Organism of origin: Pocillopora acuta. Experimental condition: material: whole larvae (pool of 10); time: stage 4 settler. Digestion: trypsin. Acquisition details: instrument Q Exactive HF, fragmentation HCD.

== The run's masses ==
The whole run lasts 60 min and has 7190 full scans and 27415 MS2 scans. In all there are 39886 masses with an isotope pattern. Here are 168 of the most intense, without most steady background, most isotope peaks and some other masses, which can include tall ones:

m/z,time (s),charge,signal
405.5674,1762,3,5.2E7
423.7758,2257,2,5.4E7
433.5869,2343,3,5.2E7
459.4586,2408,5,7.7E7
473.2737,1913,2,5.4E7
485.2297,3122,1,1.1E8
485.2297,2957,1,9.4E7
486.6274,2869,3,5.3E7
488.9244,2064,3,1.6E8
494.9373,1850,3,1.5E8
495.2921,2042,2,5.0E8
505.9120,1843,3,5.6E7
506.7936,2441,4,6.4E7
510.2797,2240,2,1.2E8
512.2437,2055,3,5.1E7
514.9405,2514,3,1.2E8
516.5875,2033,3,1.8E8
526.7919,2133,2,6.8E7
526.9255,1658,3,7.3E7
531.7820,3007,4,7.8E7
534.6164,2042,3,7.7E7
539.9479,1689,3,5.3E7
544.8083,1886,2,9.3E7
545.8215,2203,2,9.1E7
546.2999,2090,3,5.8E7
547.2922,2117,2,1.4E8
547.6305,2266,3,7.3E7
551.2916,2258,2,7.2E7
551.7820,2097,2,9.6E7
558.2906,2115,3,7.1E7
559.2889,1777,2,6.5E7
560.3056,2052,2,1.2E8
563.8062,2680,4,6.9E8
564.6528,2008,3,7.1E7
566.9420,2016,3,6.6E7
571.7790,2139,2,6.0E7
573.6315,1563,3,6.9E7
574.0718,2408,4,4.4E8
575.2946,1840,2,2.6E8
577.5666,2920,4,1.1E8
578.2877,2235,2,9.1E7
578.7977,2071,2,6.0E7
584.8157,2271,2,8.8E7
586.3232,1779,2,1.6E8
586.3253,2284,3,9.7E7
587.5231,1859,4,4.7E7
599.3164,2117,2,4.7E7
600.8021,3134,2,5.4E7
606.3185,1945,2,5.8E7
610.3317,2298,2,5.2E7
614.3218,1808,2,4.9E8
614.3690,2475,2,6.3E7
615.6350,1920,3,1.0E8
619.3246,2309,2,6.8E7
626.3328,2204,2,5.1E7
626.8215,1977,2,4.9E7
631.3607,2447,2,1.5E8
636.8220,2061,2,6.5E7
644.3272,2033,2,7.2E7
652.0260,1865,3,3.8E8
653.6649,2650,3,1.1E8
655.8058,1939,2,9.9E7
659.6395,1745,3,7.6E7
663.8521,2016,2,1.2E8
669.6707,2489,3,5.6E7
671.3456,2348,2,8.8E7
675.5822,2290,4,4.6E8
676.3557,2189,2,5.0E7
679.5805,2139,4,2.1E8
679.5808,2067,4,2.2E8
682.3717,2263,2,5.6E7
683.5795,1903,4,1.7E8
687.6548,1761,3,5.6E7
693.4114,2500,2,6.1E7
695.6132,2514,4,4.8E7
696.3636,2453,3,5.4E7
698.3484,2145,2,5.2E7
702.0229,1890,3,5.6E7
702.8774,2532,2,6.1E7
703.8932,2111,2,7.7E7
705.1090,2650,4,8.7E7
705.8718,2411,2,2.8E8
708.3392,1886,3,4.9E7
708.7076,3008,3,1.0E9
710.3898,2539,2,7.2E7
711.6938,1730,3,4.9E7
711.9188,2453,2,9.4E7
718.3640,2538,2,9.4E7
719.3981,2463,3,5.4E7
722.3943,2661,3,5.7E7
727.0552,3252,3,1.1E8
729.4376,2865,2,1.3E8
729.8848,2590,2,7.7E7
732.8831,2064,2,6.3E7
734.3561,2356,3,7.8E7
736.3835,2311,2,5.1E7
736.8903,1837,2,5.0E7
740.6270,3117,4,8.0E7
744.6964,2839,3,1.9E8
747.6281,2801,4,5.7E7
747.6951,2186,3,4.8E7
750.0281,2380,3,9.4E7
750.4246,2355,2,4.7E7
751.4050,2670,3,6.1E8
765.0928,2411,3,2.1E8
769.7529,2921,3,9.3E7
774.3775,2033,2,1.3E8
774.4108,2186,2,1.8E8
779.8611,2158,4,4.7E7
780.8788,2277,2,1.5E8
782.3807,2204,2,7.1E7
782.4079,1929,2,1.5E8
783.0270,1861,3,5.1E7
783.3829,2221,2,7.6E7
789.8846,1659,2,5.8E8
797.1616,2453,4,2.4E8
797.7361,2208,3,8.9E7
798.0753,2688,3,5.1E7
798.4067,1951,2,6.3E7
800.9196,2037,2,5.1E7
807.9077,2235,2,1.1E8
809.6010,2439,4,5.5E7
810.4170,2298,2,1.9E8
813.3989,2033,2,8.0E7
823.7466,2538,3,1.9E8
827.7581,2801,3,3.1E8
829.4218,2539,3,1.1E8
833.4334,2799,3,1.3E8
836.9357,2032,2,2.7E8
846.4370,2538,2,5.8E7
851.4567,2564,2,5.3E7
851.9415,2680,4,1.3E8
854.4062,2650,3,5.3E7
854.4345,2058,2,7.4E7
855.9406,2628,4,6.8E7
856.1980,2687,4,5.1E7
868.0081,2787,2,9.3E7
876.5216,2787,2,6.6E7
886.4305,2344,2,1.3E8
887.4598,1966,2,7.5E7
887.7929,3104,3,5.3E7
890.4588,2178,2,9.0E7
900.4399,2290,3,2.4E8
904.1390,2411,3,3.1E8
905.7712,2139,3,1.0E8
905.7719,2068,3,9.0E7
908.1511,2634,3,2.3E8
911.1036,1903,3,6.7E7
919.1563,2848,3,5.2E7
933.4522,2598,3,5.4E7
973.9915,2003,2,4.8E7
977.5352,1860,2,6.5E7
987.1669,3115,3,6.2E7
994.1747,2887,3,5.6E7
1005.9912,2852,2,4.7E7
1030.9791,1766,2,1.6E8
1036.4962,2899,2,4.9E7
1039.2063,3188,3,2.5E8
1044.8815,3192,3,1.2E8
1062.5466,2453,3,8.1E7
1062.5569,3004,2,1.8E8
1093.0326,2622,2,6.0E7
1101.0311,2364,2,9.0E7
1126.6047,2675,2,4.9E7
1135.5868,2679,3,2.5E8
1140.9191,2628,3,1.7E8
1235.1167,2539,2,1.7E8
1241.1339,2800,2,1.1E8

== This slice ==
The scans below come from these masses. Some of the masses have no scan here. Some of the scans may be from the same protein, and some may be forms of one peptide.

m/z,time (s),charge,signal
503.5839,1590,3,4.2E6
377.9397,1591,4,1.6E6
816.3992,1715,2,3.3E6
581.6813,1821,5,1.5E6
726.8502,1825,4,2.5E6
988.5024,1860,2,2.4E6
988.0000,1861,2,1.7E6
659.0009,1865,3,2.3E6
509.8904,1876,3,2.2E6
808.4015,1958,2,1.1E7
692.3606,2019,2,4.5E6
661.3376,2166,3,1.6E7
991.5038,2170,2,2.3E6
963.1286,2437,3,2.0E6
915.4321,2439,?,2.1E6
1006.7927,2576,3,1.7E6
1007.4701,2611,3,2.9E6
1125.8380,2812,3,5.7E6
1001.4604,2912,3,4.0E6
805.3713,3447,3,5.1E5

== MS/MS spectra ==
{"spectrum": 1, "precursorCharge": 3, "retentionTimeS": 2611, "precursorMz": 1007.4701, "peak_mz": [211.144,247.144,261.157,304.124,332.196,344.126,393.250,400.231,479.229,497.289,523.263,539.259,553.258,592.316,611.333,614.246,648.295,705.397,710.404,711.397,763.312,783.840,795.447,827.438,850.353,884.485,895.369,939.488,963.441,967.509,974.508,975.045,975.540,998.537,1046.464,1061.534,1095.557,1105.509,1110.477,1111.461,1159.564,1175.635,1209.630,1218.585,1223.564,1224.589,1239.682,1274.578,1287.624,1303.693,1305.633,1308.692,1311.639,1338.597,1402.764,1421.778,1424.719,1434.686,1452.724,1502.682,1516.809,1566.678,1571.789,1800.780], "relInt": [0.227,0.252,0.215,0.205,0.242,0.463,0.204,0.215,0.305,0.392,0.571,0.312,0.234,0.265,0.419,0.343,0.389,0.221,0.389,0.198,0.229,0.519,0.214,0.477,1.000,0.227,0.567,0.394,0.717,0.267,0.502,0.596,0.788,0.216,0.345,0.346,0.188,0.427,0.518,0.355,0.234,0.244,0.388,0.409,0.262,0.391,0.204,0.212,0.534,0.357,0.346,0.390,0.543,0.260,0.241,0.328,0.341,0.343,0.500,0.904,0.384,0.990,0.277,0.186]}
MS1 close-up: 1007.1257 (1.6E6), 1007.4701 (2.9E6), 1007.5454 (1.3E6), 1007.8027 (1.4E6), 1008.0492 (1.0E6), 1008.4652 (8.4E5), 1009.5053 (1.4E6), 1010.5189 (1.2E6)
Peaks accounted for:
m/z 523.26: b5
m/z 553.26: b10 2+
m/z 895.37: b8
m/z 1105.51: b10
m/z 1209.63: y10
m/z 1218.59: b11
m/z 1287.62: b12-H2O
m/z 1305.63: b12
m/z 1434.69: b13-H2O
Top candidate: ASVHQPDC(cam)PLLSFPM(ox)DIM(ox)ISDTEKTR (60%); or LDSQNNQGYEWLFISYSPDFSKPQR via the M+1 peak (5%)
Looks chimeric with: FVIHNVQELEVLLM(ox)ANK, 2+, precursor 1007.05. Ions: b2 247.14, y2 261.16, y4 479.23, b4 497.29, y5 592.32, b5 611.33, y6 705.40, y10 1175.64, y11 1303.69, b11 1308.69, y12 1402.76, b12 1421.78, y13 1516.81

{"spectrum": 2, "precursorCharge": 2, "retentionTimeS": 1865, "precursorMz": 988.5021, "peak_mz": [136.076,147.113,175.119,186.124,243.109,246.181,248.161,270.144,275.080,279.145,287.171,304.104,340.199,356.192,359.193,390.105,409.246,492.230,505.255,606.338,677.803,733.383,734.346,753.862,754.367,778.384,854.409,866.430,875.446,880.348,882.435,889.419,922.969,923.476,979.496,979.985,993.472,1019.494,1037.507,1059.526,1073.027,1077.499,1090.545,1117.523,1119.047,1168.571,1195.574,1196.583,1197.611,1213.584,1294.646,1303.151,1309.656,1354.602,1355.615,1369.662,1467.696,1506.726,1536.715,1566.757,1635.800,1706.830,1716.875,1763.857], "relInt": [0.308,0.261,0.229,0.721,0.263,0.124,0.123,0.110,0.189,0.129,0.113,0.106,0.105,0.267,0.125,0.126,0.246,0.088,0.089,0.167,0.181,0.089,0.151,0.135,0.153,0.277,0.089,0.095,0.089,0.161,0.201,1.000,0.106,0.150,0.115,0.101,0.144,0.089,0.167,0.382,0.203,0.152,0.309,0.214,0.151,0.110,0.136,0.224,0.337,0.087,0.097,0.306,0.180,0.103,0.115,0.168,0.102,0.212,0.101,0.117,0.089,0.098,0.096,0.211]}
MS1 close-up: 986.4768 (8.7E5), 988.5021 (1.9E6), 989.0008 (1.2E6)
Peaks accounted for:
m/z 136.08: immonium Y
m/z 147.11: y1
m/z 243.11: b3
m/z 246.18: y2
m/z 356.19: b4
m/z 409.25: y3
m/z 606.34: b6
m/z 677.80: b13 2+
m/z 734.35: b14 2+
m/z 753.86: y13 2+
m/z 754.37: y13 2+ isotope
m/z 778.38: b8
m/z 875.45: b9
m/z 979.50: prec-NH3 2+
m/z 1077.50: b11
m/z 1197.61: y10
m/z 1294.65: y11-H2O
m/z 1354.60: b13
m/z 1355.62: b13 isotope
m/z 1369.66: y12
m/z 1467.70: b14
m/z 1506.73: y13
m/z 1566.76: b15
Top candidate: GGQLIHGDPSDYNLVYVK via the M+1 peak (99%)

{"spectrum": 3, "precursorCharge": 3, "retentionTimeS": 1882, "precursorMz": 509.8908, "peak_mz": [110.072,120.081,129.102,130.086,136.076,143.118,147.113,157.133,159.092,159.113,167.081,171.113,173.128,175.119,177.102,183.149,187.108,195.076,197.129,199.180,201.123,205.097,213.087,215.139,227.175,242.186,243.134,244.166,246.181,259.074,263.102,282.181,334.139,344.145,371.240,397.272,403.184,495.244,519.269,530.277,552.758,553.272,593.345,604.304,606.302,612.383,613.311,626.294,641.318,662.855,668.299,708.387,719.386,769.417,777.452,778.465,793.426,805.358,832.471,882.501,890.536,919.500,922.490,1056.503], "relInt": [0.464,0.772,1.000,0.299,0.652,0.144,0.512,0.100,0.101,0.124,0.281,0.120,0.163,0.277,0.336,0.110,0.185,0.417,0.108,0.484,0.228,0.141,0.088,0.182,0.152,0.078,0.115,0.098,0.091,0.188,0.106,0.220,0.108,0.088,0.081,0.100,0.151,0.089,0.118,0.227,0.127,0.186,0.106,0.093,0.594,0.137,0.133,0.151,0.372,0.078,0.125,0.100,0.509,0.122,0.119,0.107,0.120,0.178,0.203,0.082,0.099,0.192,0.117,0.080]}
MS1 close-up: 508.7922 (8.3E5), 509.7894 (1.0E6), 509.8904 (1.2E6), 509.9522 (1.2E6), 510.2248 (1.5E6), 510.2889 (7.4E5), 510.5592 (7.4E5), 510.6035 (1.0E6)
Peaks accounted for:
m/z 110.07: immonium H
m/z 120.08: immonium F
m/z 129.10: y1-H2O
m/z 130.09: y1-NH3
m/z 136.08: immonium Y
m/z 147.11: y1
m/z 159.09: immonium W
m/z 213.09: b2-CH4SO
m/z 259.07: b2-H2O
m/z 334.14: internal-FDA
m/z 403.18: y6 2+
m/z 495.24: y8 2+
m/z 552.76: y9 2+
m/z 553.27: y4
m/z 626.29: y10 2+
m/z 668.30: y5
m/z 805.36: y6
Top candidate: EM(ox)FDALHDWGYK (99%)

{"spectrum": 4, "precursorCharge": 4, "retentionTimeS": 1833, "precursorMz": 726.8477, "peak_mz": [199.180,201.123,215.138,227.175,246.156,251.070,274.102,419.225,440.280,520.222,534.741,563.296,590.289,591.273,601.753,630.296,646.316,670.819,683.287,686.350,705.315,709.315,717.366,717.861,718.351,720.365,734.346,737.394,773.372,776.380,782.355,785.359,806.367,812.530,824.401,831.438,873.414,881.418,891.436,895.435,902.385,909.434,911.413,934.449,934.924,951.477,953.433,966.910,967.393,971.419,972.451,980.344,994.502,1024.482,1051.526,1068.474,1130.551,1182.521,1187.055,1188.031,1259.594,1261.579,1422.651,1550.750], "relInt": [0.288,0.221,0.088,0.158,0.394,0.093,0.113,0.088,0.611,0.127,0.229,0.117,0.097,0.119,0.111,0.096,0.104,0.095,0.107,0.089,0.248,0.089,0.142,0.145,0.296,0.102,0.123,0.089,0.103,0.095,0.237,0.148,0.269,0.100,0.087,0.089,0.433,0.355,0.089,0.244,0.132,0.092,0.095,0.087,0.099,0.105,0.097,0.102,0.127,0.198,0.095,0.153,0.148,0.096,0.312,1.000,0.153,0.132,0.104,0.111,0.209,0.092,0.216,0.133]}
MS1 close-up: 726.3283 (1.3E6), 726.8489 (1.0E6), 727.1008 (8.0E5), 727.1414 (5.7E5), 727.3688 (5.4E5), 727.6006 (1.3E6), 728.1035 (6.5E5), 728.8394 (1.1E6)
Peaks accounted for:
m/z 246.16: y2
m/z 534.74: y9 2+
m/z 785.36: y6
m/z 873.41: y21 3+
m/z 971.42: y8
m/z 1068.47: y9
Top candidate: TGKPIC(cam)RPLFMDEYKPGEFYNDAR (90%)

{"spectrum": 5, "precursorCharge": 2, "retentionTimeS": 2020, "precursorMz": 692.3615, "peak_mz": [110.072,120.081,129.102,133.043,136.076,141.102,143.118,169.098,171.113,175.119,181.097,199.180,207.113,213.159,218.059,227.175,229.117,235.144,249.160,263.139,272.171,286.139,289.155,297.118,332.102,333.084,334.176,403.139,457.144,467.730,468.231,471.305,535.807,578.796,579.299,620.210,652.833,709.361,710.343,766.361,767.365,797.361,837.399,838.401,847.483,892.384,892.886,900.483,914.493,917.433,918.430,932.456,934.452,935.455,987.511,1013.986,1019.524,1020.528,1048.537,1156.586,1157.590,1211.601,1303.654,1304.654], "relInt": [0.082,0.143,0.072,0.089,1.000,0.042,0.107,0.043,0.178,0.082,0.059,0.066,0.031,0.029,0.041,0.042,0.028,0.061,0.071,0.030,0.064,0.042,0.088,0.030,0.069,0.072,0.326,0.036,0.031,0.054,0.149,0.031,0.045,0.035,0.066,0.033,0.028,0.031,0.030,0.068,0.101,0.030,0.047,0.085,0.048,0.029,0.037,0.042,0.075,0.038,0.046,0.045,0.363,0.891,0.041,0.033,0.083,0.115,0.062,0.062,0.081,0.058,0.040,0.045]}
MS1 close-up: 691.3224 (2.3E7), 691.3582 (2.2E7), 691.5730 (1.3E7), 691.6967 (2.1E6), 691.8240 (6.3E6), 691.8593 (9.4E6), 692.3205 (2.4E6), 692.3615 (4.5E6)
Peaks accounted for:
m/z 136.08: immonium Y
m/z 143.12: a2
m/z 171.11: b2
m/z 175.12: y1
m/z 334.18: b3
m/z 467.73: y8 2+
m/z 468.23: y8 2+ isotope
m/z 766.36: y6
m/z 767.37: y6 isotope
m/z 837.40: y7
m/z 838.40: y7 isotope
m/z 917.43: y8-NH3
m/z 918.43: y8-NH3 isotope
m/z 934.45: y8
m/z 935.46: y8 isotope
Top candidate: AVYLPAGGQWYR via the M+3 peak (99%)

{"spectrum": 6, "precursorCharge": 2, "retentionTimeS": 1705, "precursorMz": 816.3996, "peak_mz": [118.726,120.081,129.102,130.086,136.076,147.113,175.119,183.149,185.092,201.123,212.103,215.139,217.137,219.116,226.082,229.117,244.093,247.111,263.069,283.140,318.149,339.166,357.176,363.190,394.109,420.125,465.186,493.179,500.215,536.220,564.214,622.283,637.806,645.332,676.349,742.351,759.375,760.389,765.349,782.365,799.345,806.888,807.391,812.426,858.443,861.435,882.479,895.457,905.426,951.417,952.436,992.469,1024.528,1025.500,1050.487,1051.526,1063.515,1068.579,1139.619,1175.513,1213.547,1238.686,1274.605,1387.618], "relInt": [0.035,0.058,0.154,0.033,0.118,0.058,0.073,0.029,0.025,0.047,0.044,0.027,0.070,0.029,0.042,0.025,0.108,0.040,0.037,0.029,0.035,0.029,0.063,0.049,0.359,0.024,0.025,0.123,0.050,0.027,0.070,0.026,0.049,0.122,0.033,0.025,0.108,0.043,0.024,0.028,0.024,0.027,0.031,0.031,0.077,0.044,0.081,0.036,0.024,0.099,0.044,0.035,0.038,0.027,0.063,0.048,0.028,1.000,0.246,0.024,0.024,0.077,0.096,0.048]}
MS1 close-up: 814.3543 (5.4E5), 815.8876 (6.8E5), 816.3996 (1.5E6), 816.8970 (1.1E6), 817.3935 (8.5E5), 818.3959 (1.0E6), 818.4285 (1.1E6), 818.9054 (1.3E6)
Peaks accounted for:
m/z 175.12: y1
m/z 212.10: internal-NP
m/z 263.07: b2
m/z 283.14: internal-PGQ
m/z 394.11: b3
m/z 465.19: a4
m/z 493.18: b4
m/z 500.22: b5-CH4SO
m/z 536.22: a5
m/z 564.21: b5
m/z 645.33: y6
m/z 742.35: y7-NH3
m/z 759.38: y7
m/z 807.39: prec-H2O 2+
m/z 858.44: y8
m/z 1068.58: y10
m/z 1139.62: y11
m/z 1238.69: y12
Top candidate: DM(ox)MVAPIVNPGQTSR (80%); or DMM(ox)VAPIVNPGQTSR (15%)

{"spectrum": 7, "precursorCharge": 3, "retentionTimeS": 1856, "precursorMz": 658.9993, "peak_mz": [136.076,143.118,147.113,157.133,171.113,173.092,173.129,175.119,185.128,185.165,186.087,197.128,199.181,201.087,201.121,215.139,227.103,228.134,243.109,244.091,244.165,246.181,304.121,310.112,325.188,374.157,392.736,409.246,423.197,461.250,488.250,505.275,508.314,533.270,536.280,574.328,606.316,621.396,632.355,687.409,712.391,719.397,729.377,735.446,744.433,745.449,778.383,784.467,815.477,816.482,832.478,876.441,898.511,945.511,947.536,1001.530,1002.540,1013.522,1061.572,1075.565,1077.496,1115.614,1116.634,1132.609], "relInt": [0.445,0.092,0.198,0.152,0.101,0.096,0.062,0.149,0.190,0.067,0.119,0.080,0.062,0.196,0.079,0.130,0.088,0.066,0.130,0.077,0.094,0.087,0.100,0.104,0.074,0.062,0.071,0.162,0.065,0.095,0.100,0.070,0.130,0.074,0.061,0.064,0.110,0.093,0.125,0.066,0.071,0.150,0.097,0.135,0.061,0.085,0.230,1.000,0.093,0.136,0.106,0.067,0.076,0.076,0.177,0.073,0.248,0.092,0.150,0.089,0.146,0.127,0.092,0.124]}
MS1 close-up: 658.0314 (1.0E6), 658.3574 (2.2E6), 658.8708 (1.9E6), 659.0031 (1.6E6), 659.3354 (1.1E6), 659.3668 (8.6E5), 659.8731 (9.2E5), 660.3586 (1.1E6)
Peaks accounted for:
m/z 136.08: immonium Y
m/z 147.11: y1
m/z 243.11: b3
m/z 246.18: y2
m/z 310.11: internal-HGD
m/z 409.25: y3
m/z 423.20: internal-IHGD
m/z 508.31: y4
m/z 621.40: y5
m/z 735.45: y6
m/z 778.38: b8
m/z 898.51: y7
m/z 1013.52: y8
m/z 1077.50: b11
Top candidate: GGQLIHGDPSDYNLVYVK (99%)
Looks chimeric with: LAANYPLLTGQR, 2+, precursor 658.87. Ions: y1 175.12, b2 185.13, y4 461.25, b5 533.27, y5 574.33, y7 784.47, y8 947.54, y9 1061.57, y10 1132.61

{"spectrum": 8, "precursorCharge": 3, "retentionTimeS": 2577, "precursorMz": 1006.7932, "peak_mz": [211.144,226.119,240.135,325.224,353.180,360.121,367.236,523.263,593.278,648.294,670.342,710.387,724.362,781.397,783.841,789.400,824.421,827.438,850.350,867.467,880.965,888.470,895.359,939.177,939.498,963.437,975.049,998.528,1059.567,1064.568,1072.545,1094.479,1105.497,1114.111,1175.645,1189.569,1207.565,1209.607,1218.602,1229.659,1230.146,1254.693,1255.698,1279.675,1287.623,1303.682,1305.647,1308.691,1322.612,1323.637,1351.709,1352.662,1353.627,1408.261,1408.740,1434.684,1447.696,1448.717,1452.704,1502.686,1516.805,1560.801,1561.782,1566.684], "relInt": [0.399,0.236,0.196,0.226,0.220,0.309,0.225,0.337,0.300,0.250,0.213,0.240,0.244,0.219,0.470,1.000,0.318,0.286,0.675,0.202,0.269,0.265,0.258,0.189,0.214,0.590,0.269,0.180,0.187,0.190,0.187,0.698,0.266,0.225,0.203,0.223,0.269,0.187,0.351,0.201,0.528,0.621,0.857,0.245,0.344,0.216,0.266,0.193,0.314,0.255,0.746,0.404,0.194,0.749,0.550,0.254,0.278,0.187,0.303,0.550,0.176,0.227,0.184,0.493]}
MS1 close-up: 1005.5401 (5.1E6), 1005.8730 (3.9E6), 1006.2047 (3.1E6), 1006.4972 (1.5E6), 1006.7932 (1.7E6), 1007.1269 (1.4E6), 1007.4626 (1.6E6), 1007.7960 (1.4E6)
Peaks accounted for:
m/z 240.14: b3-H2O
m/z 360.12: internal-PM(ox)D
m/z 523.26: b5
m/z 648.29: y5
m/z 783.84: y13 2+
m/z 850.35: y7
m/z 895.36: b8
m/z 963.44: y8
m/z 1094.48: y9
m/z 1105.50: b10
m/z 1189.57: y10-H2O
m/z 1207.57: y10
m/z 1218.60: b11
m/z 1287.62: b12-H2O
m/z 1305.65: b12
m/z 1322.61: y11
m/z 1434.68: b13-H2O
m/z 1452.70: b13
m/z 1502.69: y13-CH4SO
m/z 1566.68: y13
Top candidate: ASVHQPDC(cam)PLLSFPM(ox)DIMISDNEETR (90%)

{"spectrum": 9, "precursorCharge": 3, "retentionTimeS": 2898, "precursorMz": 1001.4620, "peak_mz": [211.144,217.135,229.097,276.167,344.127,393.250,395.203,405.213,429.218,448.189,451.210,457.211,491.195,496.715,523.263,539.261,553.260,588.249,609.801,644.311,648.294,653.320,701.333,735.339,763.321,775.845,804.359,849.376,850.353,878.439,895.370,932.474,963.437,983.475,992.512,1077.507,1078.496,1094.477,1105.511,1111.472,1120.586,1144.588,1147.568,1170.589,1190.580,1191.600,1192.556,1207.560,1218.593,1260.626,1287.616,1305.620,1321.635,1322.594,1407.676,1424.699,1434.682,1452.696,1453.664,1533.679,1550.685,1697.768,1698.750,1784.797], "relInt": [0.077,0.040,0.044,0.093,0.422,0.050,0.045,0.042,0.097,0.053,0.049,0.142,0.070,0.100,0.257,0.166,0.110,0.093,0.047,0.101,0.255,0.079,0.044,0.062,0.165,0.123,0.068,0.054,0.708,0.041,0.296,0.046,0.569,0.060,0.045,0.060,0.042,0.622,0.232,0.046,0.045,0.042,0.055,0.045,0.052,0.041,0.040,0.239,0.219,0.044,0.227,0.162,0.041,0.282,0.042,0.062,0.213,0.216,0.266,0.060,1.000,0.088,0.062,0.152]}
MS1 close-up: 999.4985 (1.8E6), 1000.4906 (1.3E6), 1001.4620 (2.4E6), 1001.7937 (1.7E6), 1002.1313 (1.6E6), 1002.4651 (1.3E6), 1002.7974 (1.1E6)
Against scan 8, the neutral mass is about 15.99 Da lighter. Shared peaks include that scan's b12, b13, y5, y7, y8, y9, y10 and y11. Moved by the same mass, divided by the ion's charge: scan 8's y13 to 1550.69, y13 2+ to 775.85.
Peaks accounted for:
m/z 211.14: internal-PL
m/z 276.17: y2
m/z 344.13: internal-PMD
m/z 395.20: b4
m/z 405.21: y3
m/z 448.19: b8 2+
m/z 457.21: internal-PMDI
m/z 491.20: internal-FPMD
m/z 496.72: b9 2+
m/z 523.26: b5
m/z 553.26: b10 2+
m/z 588.25: internal-PMDIM
m/z 609.80: b11 2+
m/z 644.31: b12-H2O 2+
m/z 648.29: y5
m/z 653.32: b12 2+
m/z 701.33: internal-PMDIMI
m/z 735.34: b7
m/z 763.32: y6
m/z 775.85: y13 2+
m/z 849.38: y14 2+
m/z 850.35: y7
m/z 895.37: b8
m/z 963.44: y8
m/z 1077.51: a10
m/z 1094.48: y9
m/z 1105.51: b10
m/z 1207.56: y10
m/z 1218.59: b11
m/z 1287.62: b12-H2O
m/z 1305.62: b12
m/z 1322.59: y11
m/z 1424.70: a13
m/z 1434.68: b13-H2O
m/z 1452.70: b13
m/z 1550.69: y13
m/z 1697.77: y14
m/z 1784.80: y15
Top candidate: ASVHQPDC(cam)PLLSFPMDIMISDNEETR (99%)

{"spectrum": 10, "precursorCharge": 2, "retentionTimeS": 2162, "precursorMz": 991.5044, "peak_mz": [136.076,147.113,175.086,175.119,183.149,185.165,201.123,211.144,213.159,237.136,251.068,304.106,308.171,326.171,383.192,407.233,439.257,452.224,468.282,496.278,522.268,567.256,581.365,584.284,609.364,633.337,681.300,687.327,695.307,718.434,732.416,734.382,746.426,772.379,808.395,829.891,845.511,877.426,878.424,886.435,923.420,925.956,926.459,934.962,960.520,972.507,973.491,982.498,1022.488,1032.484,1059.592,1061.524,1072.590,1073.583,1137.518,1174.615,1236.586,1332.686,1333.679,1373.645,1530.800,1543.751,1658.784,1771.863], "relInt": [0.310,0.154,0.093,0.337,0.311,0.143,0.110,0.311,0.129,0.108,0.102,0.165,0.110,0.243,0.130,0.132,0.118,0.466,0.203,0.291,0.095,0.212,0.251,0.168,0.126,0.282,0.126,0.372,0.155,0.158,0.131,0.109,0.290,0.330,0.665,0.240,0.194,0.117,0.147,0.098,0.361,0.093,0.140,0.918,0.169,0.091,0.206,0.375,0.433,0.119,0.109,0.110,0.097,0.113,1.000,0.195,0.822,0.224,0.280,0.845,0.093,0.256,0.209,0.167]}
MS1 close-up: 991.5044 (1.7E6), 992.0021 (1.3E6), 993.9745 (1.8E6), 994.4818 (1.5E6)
Peaks accounted for:
m/z 136.08: immonium Y
m/z 175.12: y1
m/z 183.15: a2
m/z 211.14: b2
m/z 237.14: internal-HV
m/z 308.17: internal-GLH
m/z 326.17: internal-PID
m/z 383.19: internal-PIDG
m/z 439.26: b4
m/z 452.22: y3
m/z 468.28: a5
m/z 496.28: b5
m/z 567.26: y4
m/z 581.37: a6
m/z 609.36: b6
m/z 633.34: internal-PIDGLH
m/z 687.33: y11 2+
m/z 695.31: y5
m/z 746.43: b7
m/z 772.38: y13 2+
m/z 808.40: y6
m/z 829.89: y14 2+
m/z 877.43: y15-H2O 2+
m/z 886.44: y15 2+
m/z 923.42: y7
m/z 925.96: y16-H2O 2+
m/z 926.46: y16-NH3 2+
m/z 934.96: y16 2+
m/z 960.52: b9
m/z 982.50: prec-H2O 2+
m/z 1022.49: y8
m/z 1059.59: b10
m/z 1137.52: y9
m/z 1174.62: b11
m/z 1236.59: y10
m/z 1373.65: y11
m/z 1530.80: b14
m/z 1543.75: y13
m/z 1658.78: y14
m/z 1771.86: y15
Top candidate: IPIDGLHVDVDLQDNYR (99%)

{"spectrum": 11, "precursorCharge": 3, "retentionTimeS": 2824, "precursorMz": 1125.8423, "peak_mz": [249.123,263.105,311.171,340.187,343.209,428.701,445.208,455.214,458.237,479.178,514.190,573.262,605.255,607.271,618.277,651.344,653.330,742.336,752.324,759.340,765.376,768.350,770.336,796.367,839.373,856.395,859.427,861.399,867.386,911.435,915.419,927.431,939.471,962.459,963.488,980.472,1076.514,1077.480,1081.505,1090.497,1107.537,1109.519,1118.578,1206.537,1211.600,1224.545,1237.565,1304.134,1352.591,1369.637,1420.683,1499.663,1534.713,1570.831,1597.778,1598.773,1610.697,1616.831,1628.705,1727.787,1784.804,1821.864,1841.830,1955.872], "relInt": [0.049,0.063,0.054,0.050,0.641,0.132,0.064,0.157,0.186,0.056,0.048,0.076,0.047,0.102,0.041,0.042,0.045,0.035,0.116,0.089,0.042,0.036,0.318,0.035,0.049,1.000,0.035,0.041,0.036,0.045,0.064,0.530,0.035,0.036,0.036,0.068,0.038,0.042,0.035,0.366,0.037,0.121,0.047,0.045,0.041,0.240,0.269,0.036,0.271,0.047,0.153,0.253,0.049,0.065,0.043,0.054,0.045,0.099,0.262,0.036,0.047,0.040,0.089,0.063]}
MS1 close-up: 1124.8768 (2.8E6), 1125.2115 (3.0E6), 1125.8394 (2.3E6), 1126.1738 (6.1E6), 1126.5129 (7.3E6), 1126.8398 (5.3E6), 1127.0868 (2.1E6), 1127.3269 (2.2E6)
Peaks accounted for:
m/z 249.12: b2
m/z 263.11: internal-FD
m/z 311.17: internal-PVN
m/z 340.19: internal-PLE
m/z 343.21: y3
m/z 428.70: y7 2+
m/z 455.21: y8-H2O 2+
m/z 458.24: y4
m/z 479.18: b4
m/z 514.19: internal-PWDD
m/z 573.26: y5
m/z 607.27: b5
m/z 742.34: a6
m/z 752.32: b6-H2O
m/z 759.34: y6
m/z 770.34: b6
m/z 796.37: b14 2+
m/z 839.37: y7-NH3
m/z 856.40: y7
m/z 867.39: b7
m/z 927.43: y8
m/z 962.46: b8-H2O
m/z 980.47: b8
m/z 1090.50: y9
m/z 1109.52: b9
m/z 1206.54: b10-H2O
m/z 1224.55: b10
m/z 1237.57: y10
m/z 1352.59: y11
m/z 1499.66: y12
m/z 1534.71: b13
m/z 1610.70: y13-H2O
m/z 1628.71: y13
m/z 1727.79: y14
m/z 1784.80: y15
m/z 1841.83: y16
m/z 1955.87: y17
Top candidate: FTDDKYPLEDPVNGGVEFDFYAPWDDPGR(me) (80%); or FTDDKYPLEDPVNGGVEFDFYAPWDD(me)PGR (5%)

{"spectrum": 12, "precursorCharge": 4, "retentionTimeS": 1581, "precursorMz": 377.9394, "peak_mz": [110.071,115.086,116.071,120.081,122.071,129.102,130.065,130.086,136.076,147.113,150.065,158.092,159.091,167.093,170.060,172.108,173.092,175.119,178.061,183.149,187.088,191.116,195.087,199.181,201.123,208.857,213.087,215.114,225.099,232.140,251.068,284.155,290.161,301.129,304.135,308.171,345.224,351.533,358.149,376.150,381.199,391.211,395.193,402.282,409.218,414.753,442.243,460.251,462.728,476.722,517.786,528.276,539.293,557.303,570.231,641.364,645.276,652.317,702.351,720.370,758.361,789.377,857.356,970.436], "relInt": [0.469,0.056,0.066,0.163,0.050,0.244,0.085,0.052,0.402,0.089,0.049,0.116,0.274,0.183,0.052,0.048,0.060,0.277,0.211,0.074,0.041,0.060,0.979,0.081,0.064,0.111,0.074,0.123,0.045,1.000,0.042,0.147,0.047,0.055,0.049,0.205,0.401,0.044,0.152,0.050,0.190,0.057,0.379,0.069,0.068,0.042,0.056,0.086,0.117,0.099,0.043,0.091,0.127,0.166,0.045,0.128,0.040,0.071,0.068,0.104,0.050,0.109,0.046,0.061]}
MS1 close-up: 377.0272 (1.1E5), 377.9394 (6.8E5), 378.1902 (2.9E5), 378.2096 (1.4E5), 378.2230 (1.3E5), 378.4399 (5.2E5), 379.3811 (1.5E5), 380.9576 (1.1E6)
Peaks accounted for:
m/z 110.07: immonium H
m/z 136.08: immonium Y
m/z 158.09: y1-NH3
m/z 159.09: immonium W
m/z 167.09: a2
m/z 175.12: y1
m/z 195.09: b2
m/z 213.09: internal-PD
m/z 215.11: y2-NH3
m/z 232.14: y2
m/z 290.16: b3-H2O
m/z 301.13: internal-HY
m/z 308.17: b3
m/z 345.22: y3
m/z 358.15: internal-GHY
m/z 376.15: internal-YPD
m/z 391.21: b4-H2O
m/z 395.19: b7 2+
m/z 409.22: b4
m/z 442.24: y4-H2O
m/z 460.25: y4
m/z 476.72: b8 2+
m/z 539.29: y5-H2O
m/z 557.30: y5
m/z 652.32: b6
m/z 702.35: y6-H2O
m/z 720.37: y6
m/z 789.38: b7
Top candidate: GHLTWGHYPDLGR (99%)

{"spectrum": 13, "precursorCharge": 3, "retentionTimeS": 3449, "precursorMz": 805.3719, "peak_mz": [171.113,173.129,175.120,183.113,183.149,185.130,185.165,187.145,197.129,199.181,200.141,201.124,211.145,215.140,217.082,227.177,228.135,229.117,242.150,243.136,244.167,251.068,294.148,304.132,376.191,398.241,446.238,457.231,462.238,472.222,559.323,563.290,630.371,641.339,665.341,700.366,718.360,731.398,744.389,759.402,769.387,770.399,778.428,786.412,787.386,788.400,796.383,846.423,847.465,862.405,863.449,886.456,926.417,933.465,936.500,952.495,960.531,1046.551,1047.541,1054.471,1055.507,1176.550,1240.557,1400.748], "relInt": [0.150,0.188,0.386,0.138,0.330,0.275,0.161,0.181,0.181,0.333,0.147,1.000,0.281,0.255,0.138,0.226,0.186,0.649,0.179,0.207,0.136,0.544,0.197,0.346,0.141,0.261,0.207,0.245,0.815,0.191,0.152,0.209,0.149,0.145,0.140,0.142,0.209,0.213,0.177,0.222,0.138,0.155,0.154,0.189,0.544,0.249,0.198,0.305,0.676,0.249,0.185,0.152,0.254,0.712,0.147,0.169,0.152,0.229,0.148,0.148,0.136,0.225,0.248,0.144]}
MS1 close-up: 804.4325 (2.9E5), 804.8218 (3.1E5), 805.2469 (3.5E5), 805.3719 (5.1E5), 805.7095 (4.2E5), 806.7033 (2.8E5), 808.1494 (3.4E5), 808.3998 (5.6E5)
Peaks accounted for:
m/z 201.12: a2
m/z 229.12: b2
m/z 294.15: y2
m/z 376.19: internal-LDF
m/z 398.24: y4-CH4SO
m/z 457.23: b4
m/z 462.24: y4
m/z 472.22: internal-LDWG
m/z 563.29: y5
m/z 862.41: y8-CH4SO
m/z 1054.47: y9
m/z 1240.56: y10
Top candidate: DLLDWGLDFVWQDM(ox)TTPAM(ox)K (90%)

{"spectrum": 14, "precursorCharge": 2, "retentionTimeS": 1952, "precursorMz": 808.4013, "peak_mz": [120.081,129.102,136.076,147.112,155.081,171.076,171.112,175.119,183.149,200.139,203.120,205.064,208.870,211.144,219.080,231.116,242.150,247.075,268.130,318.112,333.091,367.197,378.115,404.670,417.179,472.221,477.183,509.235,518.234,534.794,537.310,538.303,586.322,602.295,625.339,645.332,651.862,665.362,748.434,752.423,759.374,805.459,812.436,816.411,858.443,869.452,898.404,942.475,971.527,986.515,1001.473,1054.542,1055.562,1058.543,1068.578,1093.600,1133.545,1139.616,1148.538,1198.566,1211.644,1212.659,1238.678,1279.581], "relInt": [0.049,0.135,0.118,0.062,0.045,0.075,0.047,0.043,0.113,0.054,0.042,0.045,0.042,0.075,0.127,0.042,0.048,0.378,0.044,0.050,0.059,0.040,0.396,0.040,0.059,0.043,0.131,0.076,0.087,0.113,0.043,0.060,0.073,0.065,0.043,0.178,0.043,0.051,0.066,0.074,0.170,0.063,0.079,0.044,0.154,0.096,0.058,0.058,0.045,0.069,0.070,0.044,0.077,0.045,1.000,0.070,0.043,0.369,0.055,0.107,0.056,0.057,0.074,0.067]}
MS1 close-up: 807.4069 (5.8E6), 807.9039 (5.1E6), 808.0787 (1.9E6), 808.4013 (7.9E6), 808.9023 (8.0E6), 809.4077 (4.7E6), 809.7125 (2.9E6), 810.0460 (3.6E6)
Peaks accounted for:
m/z 155.08: internal-PG
m/z 171.11: internal-VA
m/z 175.12: y1
m/z 183.15: internal-PI-CO
m/z 203.12: internal-MV-CO
m/z 211.14: internal-PI
m/z 219.08: a2
m/z 231.12: internal-MV
m/z 247.08: b2
m/z 378.12: b3
m/z 477.18: b4
m/z 534.79: y10 2+
m/z 645.33: y6
m/z 759.37: y7
m/z 858.44: y8
m/z 971.53: y9
m/z 1068.58: y10
m/z 1139.62: y11
m/z 1238.68: y12
Top candidate: DMMVAPIVNPGQTSR (99%)

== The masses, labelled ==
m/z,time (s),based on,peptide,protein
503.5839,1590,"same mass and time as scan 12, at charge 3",GHLTWGHYPDLGR,Glycoside hydrolase family 31 N-terminal domain-containing protein (A0A3M6UJQ1)
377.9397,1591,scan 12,GHLTWGHYPDLGR,Glycoside hydrolase family 31 N-terminal domain-containing protein (A0A3M6UJQ1)
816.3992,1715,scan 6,DM(ox)MVAPIVNPGQTSR (site uncertain),a variant or close relative of Glycoside hydrolase family 31 N-terminal domain-containing protein (A0A3M6UJQ1)
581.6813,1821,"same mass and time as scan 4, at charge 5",TGKPIC(cam)RPLFMDEYKPGEFYNDAR,Glycoside hydrolase family 31 N-terminal domain-containing protein (A0A3M6UJQ1)
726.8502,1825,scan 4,TGKPIC(cam)RPLFMDEYKPGEFYNDAR,Glycoside hydrolase family 31 N-terminal domain-containing protein (A0A3M6UJQ1)
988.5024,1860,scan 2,GGQLIHGDPSDYNLVYVK via the M+1 peak,Glycoside hydrolase family 31 N-terminal domain-containing protein (A0A3M6UJQ1)
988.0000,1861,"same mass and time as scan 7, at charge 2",GGQLIHGDPSDYNLVYVK,Glycoside hydrolase family 31 N-terminal domain-containing protein (A0A3M6UJQ1)
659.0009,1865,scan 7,GGQLIHGDPSDYNLVYVK,Glycoside hydrolase family 31 N-terminal domain-containing protein (A0A3M6UJQ1)
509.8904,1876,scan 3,EM(ox)FDALHDWGYK,Glycoside hydrolase family 31 N-terminal domain-containing protein (A0A3M6UJQ1)
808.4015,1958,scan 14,DMMVAPIVNPGQTSR,a variant or close relative of Glycoside hydrolase family 31 N-terminal domain-containing protein (A0A3M6UJQ1)
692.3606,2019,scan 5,AVYLPAGGQWYR via the M+3 peak,Glycoside hydrolase family 31 N-terminal domain-containing protein (A0A3M6UJQ1)
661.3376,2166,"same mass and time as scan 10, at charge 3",IPIDGLHVDVDLQDNYR,Glycoside hydrolase family 31 N-terminal domain-containing protein (A0A3M6UJQ1)
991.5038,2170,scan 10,IPIDGLHVDVDLQDNYR,Glycoside hydrolase family 31 N-terminal domain-containing protein (A0A3M6UJQ1)
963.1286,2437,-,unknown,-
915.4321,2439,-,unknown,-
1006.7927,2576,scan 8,ASVHQPDC(cam)PLLSFPM(ox)DIMISDNEETR,a variant or close relative of Glycoside hydrolase family 31 N-terminal domain-containing protein (A0A3M6UJQ1)
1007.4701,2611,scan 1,ASVHQPDC(cam)PLLSFPM(ox)DIM(ox)ISDTEKTR (uncertain),"a variant or close relative of Glycoside hydrolase family 31 N-terminal domain-containing protein (A0A3M6UJQ1), if the peptide is right"
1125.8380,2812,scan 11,FTDDKYPLEDPVNGGVEFDFYAPWDDPGR(me) (site uncertain),Glycoside hydrolase family 31 N-terminal domain-containing protein (A0A3M6UJQ1)
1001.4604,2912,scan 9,ASVHQPDC(cam)PLLSFPMDIMISDNEETR,a variant or close relative of Glycoside hydrolase family 31 N-terminal domain-containing protein (A0A3M6UJQ1)
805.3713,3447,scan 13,DLLDWGLDFVWQDM(ox)TTPAM(ox)K,Glycoside hydrolase family 31 N-terminal domain-containing protein (A0A3M6UJQ1)

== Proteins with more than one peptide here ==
- Scans 2, 3, 4, 5, 6, 7, 8, 9, 10, 11, 12, 13 and 14: 10 peptides of Glycoside hydrolase family 31 N-terminal domain-containing protein (pdam_00018630, A0A3M6UJQ1, Pocillopora damicornis) or of its close relatives. Scan 1 may belong here too.